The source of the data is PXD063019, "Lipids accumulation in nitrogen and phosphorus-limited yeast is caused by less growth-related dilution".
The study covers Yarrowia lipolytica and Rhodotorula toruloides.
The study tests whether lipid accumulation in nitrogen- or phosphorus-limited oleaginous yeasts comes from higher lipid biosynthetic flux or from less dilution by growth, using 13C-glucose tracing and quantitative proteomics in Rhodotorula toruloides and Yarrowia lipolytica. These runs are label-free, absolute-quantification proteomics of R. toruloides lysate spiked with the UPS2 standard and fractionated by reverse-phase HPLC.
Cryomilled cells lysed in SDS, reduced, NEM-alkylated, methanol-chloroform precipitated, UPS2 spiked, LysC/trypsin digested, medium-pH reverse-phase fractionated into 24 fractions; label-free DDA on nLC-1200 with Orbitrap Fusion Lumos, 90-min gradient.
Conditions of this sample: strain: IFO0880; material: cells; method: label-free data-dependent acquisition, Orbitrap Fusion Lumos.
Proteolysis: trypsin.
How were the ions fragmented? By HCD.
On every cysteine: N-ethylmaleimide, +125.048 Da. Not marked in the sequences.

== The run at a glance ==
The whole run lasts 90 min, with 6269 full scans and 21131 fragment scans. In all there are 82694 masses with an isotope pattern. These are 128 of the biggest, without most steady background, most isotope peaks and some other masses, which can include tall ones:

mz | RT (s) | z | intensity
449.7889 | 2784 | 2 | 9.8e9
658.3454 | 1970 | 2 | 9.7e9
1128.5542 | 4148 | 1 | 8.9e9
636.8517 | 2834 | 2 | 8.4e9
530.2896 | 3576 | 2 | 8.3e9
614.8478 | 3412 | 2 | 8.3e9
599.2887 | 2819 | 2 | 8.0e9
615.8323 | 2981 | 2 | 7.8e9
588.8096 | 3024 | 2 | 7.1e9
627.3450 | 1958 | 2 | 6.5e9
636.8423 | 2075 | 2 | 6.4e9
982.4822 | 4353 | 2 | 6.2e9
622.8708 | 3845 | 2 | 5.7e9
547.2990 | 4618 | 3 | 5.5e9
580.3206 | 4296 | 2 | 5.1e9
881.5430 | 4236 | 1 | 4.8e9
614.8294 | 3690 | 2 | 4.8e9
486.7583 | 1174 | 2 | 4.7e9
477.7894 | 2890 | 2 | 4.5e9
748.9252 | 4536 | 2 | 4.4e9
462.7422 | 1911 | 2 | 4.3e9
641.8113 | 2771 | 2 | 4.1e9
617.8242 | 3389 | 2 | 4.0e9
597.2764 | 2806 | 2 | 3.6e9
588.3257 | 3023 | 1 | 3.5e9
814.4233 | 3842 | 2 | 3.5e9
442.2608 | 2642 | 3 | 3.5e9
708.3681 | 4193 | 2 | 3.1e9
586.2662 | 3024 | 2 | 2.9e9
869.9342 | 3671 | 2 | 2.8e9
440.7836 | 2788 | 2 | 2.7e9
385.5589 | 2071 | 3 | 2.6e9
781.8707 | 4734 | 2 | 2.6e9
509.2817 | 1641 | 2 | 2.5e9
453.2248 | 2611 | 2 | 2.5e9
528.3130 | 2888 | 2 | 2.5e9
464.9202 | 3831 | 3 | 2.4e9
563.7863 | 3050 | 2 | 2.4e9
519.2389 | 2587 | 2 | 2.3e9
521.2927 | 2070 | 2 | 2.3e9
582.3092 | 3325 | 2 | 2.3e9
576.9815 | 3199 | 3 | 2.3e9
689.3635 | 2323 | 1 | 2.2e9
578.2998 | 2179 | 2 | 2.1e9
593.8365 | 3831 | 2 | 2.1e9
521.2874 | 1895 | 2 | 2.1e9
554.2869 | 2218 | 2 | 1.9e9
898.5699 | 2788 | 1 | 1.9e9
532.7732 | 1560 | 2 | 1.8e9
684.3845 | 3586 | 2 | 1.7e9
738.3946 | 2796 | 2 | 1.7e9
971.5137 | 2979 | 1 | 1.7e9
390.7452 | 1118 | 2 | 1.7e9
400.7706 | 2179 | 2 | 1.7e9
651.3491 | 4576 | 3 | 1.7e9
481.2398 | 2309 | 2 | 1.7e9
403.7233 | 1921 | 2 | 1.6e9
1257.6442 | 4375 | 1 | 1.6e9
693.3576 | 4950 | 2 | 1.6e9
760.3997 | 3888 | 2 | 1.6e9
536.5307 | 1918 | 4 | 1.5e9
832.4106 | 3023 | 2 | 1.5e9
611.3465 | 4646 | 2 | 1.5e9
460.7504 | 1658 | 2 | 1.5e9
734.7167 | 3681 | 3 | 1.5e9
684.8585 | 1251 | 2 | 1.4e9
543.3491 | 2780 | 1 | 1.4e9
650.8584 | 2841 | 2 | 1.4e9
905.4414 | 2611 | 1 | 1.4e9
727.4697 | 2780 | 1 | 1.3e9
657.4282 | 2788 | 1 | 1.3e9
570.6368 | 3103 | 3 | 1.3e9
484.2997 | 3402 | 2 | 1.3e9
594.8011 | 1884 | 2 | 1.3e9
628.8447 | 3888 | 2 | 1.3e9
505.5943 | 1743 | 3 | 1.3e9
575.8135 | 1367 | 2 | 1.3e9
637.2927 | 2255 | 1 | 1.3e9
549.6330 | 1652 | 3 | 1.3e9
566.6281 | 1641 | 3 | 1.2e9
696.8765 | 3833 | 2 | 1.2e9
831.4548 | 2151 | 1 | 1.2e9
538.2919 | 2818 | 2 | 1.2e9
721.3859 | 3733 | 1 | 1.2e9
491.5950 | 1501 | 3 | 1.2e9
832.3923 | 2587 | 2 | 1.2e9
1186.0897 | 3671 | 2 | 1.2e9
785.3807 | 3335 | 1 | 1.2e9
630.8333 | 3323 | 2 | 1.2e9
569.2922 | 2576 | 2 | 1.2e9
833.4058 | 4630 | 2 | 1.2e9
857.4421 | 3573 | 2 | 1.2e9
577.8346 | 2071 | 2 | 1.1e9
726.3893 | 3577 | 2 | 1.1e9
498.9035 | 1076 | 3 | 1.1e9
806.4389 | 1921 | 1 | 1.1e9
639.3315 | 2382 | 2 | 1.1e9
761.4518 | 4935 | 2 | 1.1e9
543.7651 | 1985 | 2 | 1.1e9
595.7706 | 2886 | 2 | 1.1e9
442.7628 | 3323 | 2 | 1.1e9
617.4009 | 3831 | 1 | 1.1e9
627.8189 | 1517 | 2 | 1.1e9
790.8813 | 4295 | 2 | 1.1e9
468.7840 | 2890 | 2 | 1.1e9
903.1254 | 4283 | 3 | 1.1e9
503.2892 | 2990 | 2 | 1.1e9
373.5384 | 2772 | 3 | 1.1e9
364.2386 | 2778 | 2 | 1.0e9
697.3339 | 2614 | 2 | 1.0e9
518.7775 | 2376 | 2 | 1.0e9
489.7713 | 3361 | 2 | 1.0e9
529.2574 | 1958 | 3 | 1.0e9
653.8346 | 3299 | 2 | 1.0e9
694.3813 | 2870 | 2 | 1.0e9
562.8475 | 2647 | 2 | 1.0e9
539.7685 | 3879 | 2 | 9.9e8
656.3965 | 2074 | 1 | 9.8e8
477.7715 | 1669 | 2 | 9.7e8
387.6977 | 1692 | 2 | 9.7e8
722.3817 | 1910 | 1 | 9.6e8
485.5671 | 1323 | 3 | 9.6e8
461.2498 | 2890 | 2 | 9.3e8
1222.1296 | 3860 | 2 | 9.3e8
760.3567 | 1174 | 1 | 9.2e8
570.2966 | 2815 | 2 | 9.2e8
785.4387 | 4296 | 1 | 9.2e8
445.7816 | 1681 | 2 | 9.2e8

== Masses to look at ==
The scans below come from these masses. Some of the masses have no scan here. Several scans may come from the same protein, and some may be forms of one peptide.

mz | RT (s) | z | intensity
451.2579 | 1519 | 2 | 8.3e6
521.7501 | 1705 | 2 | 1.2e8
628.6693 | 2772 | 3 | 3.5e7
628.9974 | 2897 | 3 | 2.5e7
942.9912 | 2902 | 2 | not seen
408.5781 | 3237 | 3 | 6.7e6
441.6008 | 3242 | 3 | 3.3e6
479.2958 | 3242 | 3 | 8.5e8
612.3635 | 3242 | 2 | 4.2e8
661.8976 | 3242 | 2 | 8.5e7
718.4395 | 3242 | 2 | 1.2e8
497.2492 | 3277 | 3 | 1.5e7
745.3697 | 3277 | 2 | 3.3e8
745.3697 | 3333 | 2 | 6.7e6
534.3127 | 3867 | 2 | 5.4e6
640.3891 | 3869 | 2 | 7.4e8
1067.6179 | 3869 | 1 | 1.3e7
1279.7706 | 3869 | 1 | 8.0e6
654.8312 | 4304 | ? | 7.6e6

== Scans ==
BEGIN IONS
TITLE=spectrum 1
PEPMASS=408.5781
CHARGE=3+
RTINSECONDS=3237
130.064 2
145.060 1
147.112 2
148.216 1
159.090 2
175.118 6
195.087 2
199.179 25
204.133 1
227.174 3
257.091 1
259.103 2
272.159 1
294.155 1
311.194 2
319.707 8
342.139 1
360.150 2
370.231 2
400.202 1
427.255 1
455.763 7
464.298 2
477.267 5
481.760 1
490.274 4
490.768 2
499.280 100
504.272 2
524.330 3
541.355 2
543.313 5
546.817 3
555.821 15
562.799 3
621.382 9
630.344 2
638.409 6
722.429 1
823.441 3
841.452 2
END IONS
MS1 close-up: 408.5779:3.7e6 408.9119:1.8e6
Sequences that fit: {"LISGNTPPLRR": "99%"}
Matched peaks: y9++ 499.280; a2 199.179; y10++ 555.821; y5-NH3 621.382; y5++ 319.707; y8++ 455.763; y1 175.118; y5 638.409; y9-H2O++ 490.274; b2 227.174; y4-NH3 524.330; y10-H2O++ 546.817; y9-NH3++ 490.768; y5-NH3++ 311.194; internal SGN 259.103; y4 541.355; internal SGNT 360.150; internal PPLR 464.298; y6++ 370.231; y7++ 427.255; internal SG 145.060; y6-NH3 722.429

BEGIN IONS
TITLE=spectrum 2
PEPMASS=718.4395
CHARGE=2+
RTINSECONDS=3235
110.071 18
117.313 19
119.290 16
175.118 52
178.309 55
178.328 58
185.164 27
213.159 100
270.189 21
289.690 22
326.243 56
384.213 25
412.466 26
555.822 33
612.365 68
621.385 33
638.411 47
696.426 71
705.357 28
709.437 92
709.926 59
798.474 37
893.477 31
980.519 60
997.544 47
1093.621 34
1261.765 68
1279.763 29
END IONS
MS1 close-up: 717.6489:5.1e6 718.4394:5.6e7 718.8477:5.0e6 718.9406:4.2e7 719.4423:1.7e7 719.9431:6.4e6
Relative to scan 1, the neutral mass is about 212.15 Da heavier. Shared peaks include scan 1's y1, y5 and y10++.
Sequences that fit: {"LVLISGNTPPLRR": "90%"}
Matched peaks: b2 213.159; p-H2O++ 709.437; y11++ 612.365; b12 1261.765; y9-NH3 980.519; p-NH3++ 709.926; b3 326.243; y1 175.118; y9 997.544; y5 638.411; b8 798.474; y10-NH3 1093.621; y5-NH3 621.385; y10++ 555.822; a2 185.164

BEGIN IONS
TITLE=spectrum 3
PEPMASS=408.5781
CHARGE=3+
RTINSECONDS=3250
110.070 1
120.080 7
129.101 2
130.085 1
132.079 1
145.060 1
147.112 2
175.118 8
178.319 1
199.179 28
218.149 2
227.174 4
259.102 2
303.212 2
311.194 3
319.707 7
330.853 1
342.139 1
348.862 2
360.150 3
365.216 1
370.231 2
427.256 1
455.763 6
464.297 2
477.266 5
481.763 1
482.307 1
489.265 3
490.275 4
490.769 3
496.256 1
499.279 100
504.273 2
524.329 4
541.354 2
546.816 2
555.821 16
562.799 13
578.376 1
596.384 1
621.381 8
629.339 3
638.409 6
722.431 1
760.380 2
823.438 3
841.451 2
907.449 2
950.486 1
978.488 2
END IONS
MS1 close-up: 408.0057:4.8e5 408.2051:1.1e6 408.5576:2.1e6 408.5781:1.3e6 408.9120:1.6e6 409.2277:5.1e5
The same precursor as scan 1 and at about the same time. The peaks in common include scan 1's y4, y5, y5++, y6++, y7++, y8++, y9++ and y10++.
Sequences that fit: {"LISGNTPPLRR": "99%"}
Matched peaks: y9++ 499.279; a2 199.179; y10++ 555.821; y5-NH3 621.381; y1 175.118; y5++ 319.707; y8++ 455.763; y5 638.409; b2 227.174; y9-H2O++ 490.275; y4-NH3 524.329; y9-NH3++ 490.769; y5-NH3++ 311.194; internal SGNT 360.150; y6++ 370.231; y10-H2O++ 546.816; internal SGN 259.102; y4 541.354; internal PPLR 464.297; y7++ 427.256; internal SG 145.060; y6-NH3 722.431

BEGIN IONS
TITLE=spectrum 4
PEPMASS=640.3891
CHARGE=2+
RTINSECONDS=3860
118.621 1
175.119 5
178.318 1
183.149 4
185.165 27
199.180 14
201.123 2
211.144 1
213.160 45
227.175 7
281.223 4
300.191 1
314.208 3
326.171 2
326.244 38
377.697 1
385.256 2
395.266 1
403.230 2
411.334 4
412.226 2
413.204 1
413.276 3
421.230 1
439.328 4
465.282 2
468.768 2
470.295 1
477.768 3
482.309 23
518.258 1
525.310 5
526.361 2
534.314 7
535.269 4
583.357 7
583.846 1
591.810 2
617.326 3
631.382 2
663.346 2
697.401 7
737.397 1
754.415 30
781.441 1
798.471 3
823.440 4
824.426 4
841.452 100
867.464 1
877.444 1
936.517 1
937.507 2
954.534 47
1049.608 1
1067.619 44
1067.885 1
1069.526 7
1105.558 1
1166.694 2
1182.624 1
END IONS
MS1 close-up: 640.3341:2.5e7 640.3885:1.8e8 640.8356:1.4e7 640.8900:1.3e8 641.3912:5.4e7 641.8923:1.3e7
Relative to scan 2, the neutral mass is about 156.10 Da lighter. Shared peaks include that scan's b2, b3, b8 and y1. Moved by the same mass, divided by the ion's charge: scan 2's y5 to 482.309 (y4 here), y9 to 841.452 (y8 here), y10++ to 477.768 (y9++ here), y11++ to 534.314 (y10++ here).
Sequences that fit: {"LVLISGNTPPLR": "99%"}
Matched peaks: y8 841.452; y9 954.534; b2 213.160; y10 1067.619; b3 326.244; y7 754.415; a2 185.165; y4 482.309; internal LI-CO 199.180; y10++ 534.314; internal LI 227.175; y5 583.357; y6 697.401; y1 175.119; y10-H2O++ 525.310; y8-NH3 824.426; a4 411.334; internal PL-CO 183.149; b4 439.328; y8-H2O 823.440; y9++ 477.768; internal VLIS 413.276; b8 798.471; internal LIS 314.208; y3 385.256; y8-H2O++ 412.226; y4-NH3 465.282; y9-H2O++ 468.768; y9-NH3 937.507; internal IS 201.123; b5 526.361; y11 1166.694; p-H2O++ 631.382; y10-H2O 1049.608; y7-NH3 737.397; internal PL 211.144; b8-NH3 781.441; y9-H2O 936.517; y11++ 583.846; y8++ 421.230

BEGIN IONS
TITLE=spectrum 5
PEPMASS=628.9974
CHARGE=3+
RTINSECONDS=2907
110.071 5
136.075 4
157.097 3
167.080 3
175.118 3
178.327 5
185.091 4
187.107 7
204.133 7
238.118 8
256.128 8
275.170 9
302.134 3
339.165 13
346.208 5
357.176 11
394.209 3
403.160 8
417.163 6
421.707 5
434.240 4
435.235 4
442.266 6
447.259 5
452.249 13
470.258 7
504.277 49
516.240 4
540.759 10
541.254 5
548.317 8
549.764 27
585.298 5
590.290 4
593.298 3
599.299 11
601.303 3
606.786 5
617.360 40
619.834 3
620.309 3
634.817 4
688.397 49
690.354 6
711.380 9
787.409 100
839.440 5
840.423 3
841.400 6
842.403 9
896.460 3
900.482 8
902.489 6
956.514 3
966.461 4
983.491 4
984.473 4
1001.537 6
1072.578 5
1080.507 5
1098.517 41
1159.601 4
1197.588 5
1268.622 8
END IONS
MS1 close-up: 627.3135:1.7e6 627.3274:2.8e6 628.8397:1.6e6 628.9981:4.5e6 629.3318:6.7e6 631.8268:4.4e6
Sequences that fit: {"TPVHLYQGSN[Deamidated]VALGTAAGK": "98%"}
Matched peaks: y6 504.277; y8 688.397; b10 1098.517; y7 617.360; b10++ 549.764; b11++ 599.299; b10-H2O++ 540.759; b6 711.380; y3 275.170; b12 1268.622; b5 548.317; y2-NH3 187.107; y2 204.133; y10 902.489; y5 447.259; b11 1197.588; b10-NH3++ 541.254; b7 839.440; b10-H2O 1080.507; y4 346.208; Imm-H 110.071; b9-NH3 966.461; b4 435.235; b11-H2O++ 590.290; Imm-Y 136.075; b9 983.491; b12++ 634.817; b8 896.460; internal SN[Deamidated]V 302.134

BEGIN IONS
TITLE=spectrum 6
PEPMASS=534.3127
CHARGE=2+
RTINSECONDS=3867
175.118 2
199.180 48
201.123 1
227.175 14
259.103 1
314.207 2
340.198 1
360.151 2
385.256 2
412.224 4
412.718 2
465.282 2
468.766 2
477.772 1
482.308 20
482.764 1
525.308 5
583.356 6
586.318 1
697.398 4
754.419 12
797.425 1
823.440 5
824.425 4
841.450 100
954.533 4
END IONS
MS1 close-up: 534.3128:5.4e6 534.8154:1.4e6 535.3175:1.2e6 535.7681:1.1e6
Relative to scan 1, this peptide measures about 156.10 Da lighter. Recurring here: that scan's b2 and y1. Moved by the same mass, divided by the ion's charge: that scan's y4 to 385.256 (y3 here), y5 to 482.308 (y4 here), y10++ to 477.772 (y9++ here).
Sequences that fit: {"LISGNTPPLR": "99%"}
Matched peaks: y8 841.450; a2 199.180; y4 482.308; b2 227.175; y7 754.419; y5 583.356; y8-H2O 823.440; p-H2O++ 525.308; y6 697.398; y8-H2O++ 412.224; y8-NH3 824.425; y9 954.533; b3 314.207; y1 175.118; y4-NH3 465.282; internal SGNT 360.151; y3 385.256; y9-H2O++ 468.766; y8-NH3++ 412.718; y9++ 477.772; internal IS 201.123; y6-H2O++ 340.198; internal SGN 259.103; b6 586.318

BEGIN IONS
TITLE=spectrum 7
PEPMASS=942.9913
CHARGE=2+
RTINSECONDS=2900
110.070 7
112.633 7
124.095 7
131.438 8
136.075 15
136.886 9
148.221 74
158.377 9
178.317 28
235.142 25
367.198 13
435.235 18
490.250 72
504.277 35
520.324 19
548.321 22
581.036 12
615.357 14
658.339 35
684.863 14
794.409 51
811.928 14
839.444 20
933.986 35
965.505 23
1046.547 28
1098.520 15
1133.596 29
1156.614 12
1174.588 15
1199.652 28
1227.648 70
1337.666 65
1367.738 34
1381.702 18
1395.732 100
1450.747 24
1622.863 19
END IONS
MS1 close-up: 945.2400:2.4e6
Same neutral mass as scan 5, in a different charge state and at about the same time. Shared peaks include that scan's b4, b5, b7, b10 and y6.
Sequences that fit: {"TPVHLYQGSN[Deamidated]VALGTAAGK": "85%", "something unlisted": "15%"}
Matched peaks: y14 1337.666; y16++ 794.409; p-H2O++ 933.986; y6 504.277; y12 1046.547; y15 1450.747; b5 548.321; b7 839.444; a5 520.324; b4 435.235; b13 1381.702; Imm-Y 136.075; b10 1098.520; Imm-H 110.070

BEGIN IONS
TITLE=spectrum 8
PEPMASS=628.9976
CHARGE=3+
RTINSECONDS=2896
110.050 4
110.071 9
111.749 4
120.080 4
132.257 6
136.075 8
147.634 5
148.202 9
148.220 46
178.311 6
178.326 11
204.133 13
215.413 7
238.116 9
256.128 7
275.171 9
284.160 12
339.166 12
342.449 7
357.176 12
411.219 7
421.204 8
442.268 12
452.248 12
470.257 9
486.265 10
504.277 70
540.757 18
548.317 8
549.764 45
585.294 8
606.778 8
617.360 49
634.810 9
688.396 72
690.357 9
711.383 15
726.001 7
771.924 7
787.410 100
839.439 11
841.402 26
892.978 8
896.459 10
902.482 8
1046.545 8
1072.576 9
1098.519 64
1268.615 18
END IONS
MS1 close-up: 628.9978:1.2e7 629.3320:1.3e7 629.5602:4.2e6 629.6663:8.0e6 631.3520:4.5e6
Same precursor as scan 5 and at about the same time. Shared peaks include scan 5's b12, b12++, y2, y3, y6, y7, y8 and y10.
Sequences that fit: {"TPVHLYQGSN[Deamidated]VALGTAAGK": "98%"}
Matched peaks: y8 688.396; y6 504.277; b10 1098.519; y7 617.360; b10++ 549.764; b12 1268.615; b10-H2O++ 540.757; b6 711.383; y2 204.133; b7 839.439; b8 896.459; y6-H2O 486.265; y3 275.171; Imm-H 110.071; b12++ 634.810; y10 902.482; y12 1046.545; b5 548.317; Imm-Y 136.075; b7-H2O++ 411.219

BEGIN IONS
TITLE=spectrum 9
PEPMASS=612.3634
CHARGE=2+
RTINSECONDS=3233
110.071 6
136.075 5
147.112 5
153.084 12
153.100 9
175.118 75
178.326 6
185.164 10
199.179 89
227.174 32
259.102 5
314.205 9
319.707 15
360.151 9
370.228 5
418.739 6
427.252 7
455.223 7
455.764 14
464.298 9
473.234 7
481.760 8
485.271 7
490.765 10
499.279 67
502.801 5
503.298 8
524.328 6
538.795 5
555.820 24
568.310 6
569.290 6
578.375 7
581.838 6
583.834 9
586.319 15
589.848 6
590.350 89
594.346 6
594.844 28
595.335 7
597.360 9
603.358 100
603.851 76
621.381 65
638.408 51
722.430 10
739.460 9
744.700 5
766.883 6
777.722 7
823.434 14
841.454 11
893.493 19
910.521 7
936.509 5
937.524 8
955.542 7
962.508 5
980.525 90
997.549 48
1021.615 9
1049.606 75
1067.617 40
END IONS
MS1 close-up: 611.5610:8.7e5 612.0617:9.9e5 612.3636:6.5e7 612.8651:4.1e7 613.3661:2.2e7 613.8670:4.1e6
Same neutral mass as scan 1, at another charge and at about the same time. Recurring here: that scan's y1, y5, y5++, y6++, y7++, y8++, y9++ and y10++.
Sequences that fit: {"LISGNTPPLRR": "99%"}
Matched peaks: p-H2O++ 603.358; y9-NH3 980.525; a2 199.179; p-NH3++ 603.851; b10 1049.606; y1 175.118; y9++ 499.279; y5-NH3 621.381; y5 638.408; y9 997.549; b2 227.174; y10++ 555.820; b9 893.493; y5++ 319.707; b6 586.319; y8++ 455.764; y6-NH3 722.430; y9-NH3++ 490.765; y6 739.460; b3 314.205; internal SGNT 360.151; internal PPLR 464.298; a10 1021.615; b5 485.271; y7++ 427.252; y8 910.521; b6-NH3 569.290; b6-H2O 568.310; y7-NH3++ 418.739; y4-NH3 524.328; internal SGN 259.102; y6++ 370.228

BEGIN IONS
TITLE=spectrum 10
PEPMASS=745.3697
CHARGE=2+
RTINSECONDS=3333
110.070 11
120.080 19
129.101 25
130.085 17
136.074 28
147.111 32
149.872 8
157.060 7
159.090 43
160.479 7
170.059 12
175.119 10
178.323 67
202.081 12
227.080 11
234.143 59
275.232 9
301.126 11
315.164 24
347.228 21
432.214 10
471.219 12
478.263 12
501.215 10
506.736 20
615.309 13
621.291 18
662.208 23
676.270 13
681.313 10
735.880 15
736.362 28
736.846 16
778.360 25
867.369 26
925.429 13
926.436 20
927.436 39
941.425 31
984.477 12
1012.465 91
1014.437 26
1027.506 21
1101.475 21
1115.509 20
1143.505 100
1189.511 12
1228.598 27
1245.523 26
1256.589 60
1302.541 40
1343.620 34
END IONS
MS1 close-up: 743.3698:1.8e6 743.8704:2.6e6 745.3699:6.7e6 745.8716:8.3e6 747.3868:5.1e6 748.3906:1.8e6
Sequences that fit: {"RSELEYYAMLSK": "99%"}
Matched peaks: b9 1143.505; b8 1012.465; b10 1256.589; y2 234.143; b11 1343.620; y1 147.111; b7 941.425; Imm-Y 136.074; p-H2O++ 736.362; y10-H2O 1228.598; b6 778.360; y1-H2O 129.101; y3 347.228; b8++ 506.736; a9 1115.509; y1-NH3 130.085; p-NH3++ 736.846; b5 615.309; b7++ 471.219; y4 478.263

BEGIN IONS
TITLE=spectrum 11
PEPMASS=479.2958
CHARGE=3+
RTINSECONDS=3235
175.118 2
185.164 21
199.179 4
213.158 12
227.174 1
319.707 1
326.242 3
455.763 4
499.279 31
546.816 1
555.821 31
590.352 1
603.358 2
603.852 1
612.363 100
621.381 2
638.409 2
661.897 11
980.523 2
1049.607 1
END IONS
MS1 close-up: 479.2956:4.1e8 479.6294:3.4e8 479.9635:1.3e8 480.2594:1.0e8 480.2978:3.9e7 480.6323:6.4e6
The same neutral mass as scan 2, in a different charge state and at about the same time. Recurring here: scan 2's b2, b3, y1, y5, y10++ and y11++.
Sequences that fit: {"LVLISGNTPPLRR": "99%"}
Matched peaks: y11++ 612.363; y9++ 499.279; y10++ 555.821; a2 185.164; b2 213.158; y12++ 661.897; internal LI-CO 199.179; y8++ 455.763; b3 326.242; y1 175.118; y5-NH3 621.381; y11-H2O++ 603.358; y9-NH3 980.523; y5 638.409; y5++ 319.707; internal LI 227.174; y11-NH3++ 603.852; y10-H2O++ 546.816

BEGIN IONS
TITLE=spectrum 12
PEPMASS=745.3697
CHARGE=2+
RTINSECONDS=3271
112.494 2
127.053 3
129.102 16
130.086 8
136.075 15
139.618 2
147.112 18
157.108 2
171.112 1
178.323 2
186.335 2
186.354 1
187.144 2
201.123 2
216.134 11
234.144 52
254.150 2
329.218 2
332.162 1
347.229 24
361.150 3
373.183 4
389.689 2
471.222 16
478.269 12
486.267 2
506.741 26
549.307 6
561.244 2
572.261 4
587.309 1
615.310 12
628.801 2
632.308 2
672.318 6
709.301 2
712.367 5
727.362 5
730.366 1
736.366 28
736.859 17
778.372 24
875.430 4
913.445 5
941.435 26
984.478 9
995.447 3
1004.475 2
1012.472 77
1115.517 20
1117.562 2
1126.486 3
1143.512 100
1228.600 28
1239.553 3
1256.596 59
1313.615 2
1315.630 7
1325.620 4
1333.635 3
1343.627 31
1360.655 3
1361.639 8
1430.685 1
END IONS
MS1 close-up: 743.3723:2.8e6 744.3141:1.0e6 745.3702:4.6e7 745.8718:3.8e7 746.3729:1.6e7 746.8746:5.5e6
Same precursor as scan 10. Recurring here: that scan's b8++, b9, b10, b11, y1, y2, y3 and y4.
Sequences that fit: {"RSELEYYAMLSK": "99%"}
Matched peaks: b9 1143.512; b8 1012.472; b10 1256.596; y2 234.144; b11 1343.627; y10-H2O 1228.600; p-H2O++ 736.366; b8++ 506.741; b7 941.435; b6 778.372; y3 347.229; a9 1115.517; y1 147.112; p-NH3++ 736.859; b7++ 471.222; y1-H2O 129.102; Imm-Y 136.075; b5 615.310; y4 478.269; y2-H2O 216.134; a8 984.478; y1-NH3 130.086; y11-H2O 1315.630; y5 549.307; b11++ 672.318; a7 913.445; y6 712.367; b3 373.183; y7 875.430; b9++ 572.261; b11-H2O 1325.620; y11 1333.635; b9-NH3 1126.486; b8-NH3 995.447; y9 1117.562; y3-H2O 329.218; b10++ 628.801; internal LS 201.123; b6++ 389.689; y8 1004.475; b4 486.267; internal MLS 332.162

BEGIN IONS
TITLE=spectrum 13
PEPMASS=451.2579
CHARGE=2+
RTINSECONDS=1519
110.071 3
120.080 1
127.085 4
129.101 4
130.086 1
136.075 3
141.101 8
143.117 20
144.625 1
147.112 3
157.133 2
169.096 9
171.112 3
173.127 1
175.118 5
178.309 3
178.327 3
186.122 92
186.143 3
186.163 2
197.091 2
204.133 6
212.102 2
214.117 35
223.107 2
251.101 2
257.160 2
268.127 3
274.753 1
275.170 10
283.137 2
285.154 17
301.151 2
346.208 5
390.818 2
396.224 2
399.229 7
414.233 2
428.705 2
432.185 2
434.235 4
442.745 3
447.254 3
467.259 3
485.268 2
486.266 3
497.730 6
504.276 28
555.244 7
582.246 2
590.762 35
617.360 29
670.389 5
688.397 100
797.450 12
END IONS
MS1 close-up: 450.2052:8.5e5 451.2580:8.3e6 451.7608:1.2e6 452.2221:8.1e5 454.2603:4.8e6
Relative to scan 5, this peptide measures about 983.47 Da lighter. Recurring here: scan 5's y2, y3, y4, y5, y6, y7 and y8. Shifted by that mass: that scan's b11 to 214.117 (b2 here), b12 to 285.154 (b3 here).
Sequences that fit: {"NVALGTAAGK": "99%"}
Matched peaks: y8 688.397; a2 186.122; b2 214.117; y7 617.360; y6 504.276; internal VA-CO 143.117; b3 285.154; y3 275.170; y2 204.133; y8-H2O 670.389; y4 346.208; y1-H2O 129.101; y6-H2O 486.266; y1 147.112; internal VA 171.112; p-NH3++ 442.745; b3-NH3 268.127; y5 447.254; b2-NH3 197.091; a3 257.160; internal GTAA 301.151; y1-NH3 130.086

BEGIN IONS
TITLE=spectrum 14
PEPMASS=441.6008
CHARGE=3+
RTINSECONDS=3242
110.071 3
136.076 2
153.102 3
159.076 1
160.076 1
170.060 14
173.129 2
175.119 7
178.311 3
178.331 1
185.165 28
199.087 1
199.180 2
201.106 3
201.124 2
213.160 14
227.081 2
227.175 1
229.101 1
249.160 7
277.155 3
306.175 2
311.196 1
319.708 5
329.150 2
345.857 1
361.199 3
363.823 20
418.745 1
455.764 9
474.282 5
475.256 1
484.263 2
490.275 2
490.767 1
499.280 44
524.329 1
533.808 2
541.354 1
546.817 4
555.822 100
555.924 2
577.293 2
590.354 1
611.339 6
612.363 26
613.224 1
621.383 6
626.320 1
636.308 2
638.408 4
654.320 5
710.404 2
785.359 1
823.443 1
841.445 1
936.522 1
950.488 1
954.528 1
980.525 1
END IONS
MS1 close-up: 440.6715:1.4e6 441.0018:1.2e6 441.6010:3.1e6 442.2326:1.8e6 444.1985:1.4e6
Relative to scan 1, the neutral mass is about 99.07 Da heavier. Shared peaks include that scan's y1, y4, y5, y5++, y8++, y9++ and y10++.
Sequences that fit: {"VLISGNTPPLRR": "99%"}
Matched peaks: y10++ 555.822; y9++ 499.280; a2 185.165; y11++ 612.363; b2 213.160; y8++ 455.764; y1 175.119; y5-NH3 621.383; y5++ 319.708; y10-H2O++ 546.817; y5 638.408; internal LI-CO 199.180; internal IS 201.124; y9-H2O++ 490.275; internal IS-CO 173.129; internal LI 227.175; y9-NH3++ 490.767; y4-NH3 524.329; y5-NH3++ 311.196; y4 541.354; y9-NH3 980.525

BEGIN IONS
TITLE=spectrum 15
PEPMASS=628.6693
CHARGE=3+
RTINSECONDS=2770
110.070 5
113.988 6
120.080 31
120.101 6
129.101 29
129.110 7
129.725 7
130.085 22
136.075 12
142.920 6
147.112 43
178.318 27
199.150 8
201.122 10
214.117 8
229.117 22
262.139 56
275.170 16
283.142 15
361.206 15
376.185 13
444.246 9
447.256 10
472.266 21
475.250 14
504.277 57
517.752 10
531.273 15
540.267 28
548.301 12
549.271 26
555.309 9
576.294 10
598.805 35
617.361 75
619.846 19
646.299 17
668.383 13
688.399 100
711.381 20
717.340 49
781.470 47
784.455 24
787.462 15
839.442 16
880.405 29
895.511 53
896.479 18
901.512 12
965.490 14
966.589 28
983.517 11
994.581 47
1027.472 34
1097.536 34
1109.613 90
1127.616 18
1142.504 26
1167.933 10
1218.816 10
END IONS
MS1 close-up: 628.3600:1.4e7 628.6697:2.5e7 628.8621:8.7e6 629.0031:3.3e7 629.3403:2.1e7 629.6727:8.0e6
Relative to scan 7, this peptide measures about 0.98 Da lighter. Recurring here: scan 7's b7 and y6. Shifted by that mass: scan 7's b10 to 1097.536.
Sequences that fit: {"TPVHLYQGSNVALGTAAGK": "99%"}
Matched peaks: y8 688.399; y7 617.361; y6 504.277; y1 147.112; b11++ 598.805; b10 1097.536; y1-H2O 129.101; b10-H2O++ 540.267; b10++ 549.271; y1-NH3 130.085; b6 711.381; y3 275.170; b7 839.442; y9 787.462; b9-H2O 965.490; y10 901.512; Imm-Y 136.075; y5 447.256; Imm-H 110.070

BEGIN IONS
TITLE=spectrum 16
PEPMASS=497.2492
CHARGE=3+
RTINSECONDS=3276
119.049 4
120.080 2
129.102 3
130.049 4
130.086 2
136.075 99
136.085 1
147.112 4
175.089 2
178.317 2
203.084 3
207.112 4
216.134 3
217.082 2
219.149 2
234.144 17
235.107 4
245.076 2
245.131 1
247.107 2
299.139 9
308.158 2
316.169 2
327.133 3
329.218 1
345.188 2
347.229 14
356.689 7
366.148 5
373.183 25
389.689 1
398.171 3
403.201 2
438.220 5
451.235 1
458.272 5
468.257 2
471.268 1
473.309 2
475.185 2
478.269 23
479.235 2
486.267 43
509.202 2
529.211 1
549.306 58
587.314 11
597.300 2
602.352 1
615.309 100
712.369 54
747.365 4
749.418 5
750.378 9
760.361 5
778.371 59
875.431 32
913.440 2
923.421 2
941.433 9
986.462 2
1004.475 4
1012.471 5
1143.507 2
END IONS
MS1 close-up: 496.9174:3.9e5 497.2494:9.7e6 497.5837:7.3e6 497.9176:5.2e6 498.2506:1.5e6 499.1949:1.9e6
The same neutral mass as scan 10, at another charge. The peaks in common include scan 10's b6, b7, b8, b9, y1, y2, y3 and y4.
Sequences that fit: {"RSELEYYAMLSK": "99%"}
Matched peaks: b5 615.309; Imm-Y 136.075; b6 778.371; y5 549.306; y6 712.369; b4 486.267; y7 875.431; b3 373.183; y4 478.269; y2 234.144; y3 347.229; a5 587.314; b7 941.433; internal YY-CO 299.139; a6 750.378; y6++ 356.689; b8 1012.471; b6-H2O 760.361; y7++ 438.220; a4 458.272; internal YAM 366.148; internal YA 235.107; y1 147.112; internal YA-CO 207.112; y8 1004.475; y1-H2O 129.102; internal YY 327.133; internal YYA 398.171; internal AM 203.084; y2-H2O 216.134; internal SE 217.082; y8-H2O 986.462; b9 1143.507; internal AM-CO 175.089; y1-NH3 130.086; a3 345.188; b5++ 308.158; internal YAML 479.235; internal AMLS 403.201; b5-H2O 597.300; b4-H2O 468.257; internal AML 316.169; a7 913.440; b7-H2O 923.421; b6++ 389.689; internal ML 245.131; y3-H2O 329.218; internal YYAM 529.211

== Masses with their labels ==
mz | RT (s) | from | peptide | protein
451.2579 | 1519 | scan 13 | NVALGTAAGK | 60S ribosomal protein L30 (A0A2T0AHU8)
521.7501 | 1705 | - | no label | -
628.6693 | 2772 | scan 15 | TPVHLYQGSNVALGTAAGK | 60S ribosomal protein L30 (A0A2T0AHU8)
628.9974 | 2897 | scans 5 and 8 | TPVHLYQGSN[Deamidated]VALGTAAGK | 60S ribosomal protein L30 (A0A2T0AHU8)
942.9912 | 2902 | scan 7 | TPVHLYQGSN[Deamidated]VALGTAAGK | 60S ribosomal protein L30 (A0A2T0AHU8)
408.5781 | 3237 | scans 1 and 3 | LISGNTPPLRR | 60S ribosomal protein L30 (A0A2T0AHU8)
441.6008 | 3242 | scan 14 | VLISGNTPPLRR | 60S ribosomal protein L30 (A0A2T0AHU8)
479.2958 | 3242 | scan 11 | LVLISGNTPPLRR | 60S ribosomal protein L30 (A0A2T0AHU8)
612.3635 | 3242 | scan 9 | LISGNTPPLRR | 60S ribosomal protein L30 (A0A2T0AHU8)
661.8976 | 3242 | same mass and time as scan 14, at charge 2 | VLISGNTPPLRR | 60S ribosomal protein L30 (A0A2T0AHU8)
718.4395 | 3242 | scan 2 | LVLISGNTPPLRR | 60S ribosomal protein L30 (A0A2T0AHU8)
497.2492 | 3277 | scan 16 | RSELEYYAMLSK | 60S ribosomal protein L30 (A0A2T0AHU8)
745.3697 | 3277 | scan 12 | RSELEYYAMLSK | 60S ribosomal protein L30 (A0A2T0AHU8)
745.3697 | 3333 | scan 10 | RSELEYYAMLSK | 60S ribosomal protein L30 (A0A2T0AHU8)
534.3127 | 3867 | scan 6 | LISGNTPPLR | 60S ribosomal protein L30 (A0A2T0AHU8)
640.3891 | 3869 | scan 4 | LVLISGNTPPLR | 60S ribosomal protein L30 (A0A2T0AHU8)
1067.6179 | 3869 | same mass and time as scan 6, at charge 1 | LISGNTPPLR | 60S ribosomal protein L30 (A0A2T0AHU8)
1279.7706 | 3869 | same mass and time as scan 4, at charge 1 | LVLISGNTPPLR | 60S ribosomal protein L30 (A0A2T0AHU8)
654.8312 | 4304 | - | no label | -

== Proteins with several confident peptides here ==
- Scans 1, 2, 3, 4, 5, 6, 7, 8, 9, 10, 11, 12, 13, 14, 15 and 16: 8 peptides of 60S ribosomal protein L30 (AAT19DRAFT_8647, A0A2T0AHU8). These scans cover residues 238-280 of its 302 residues.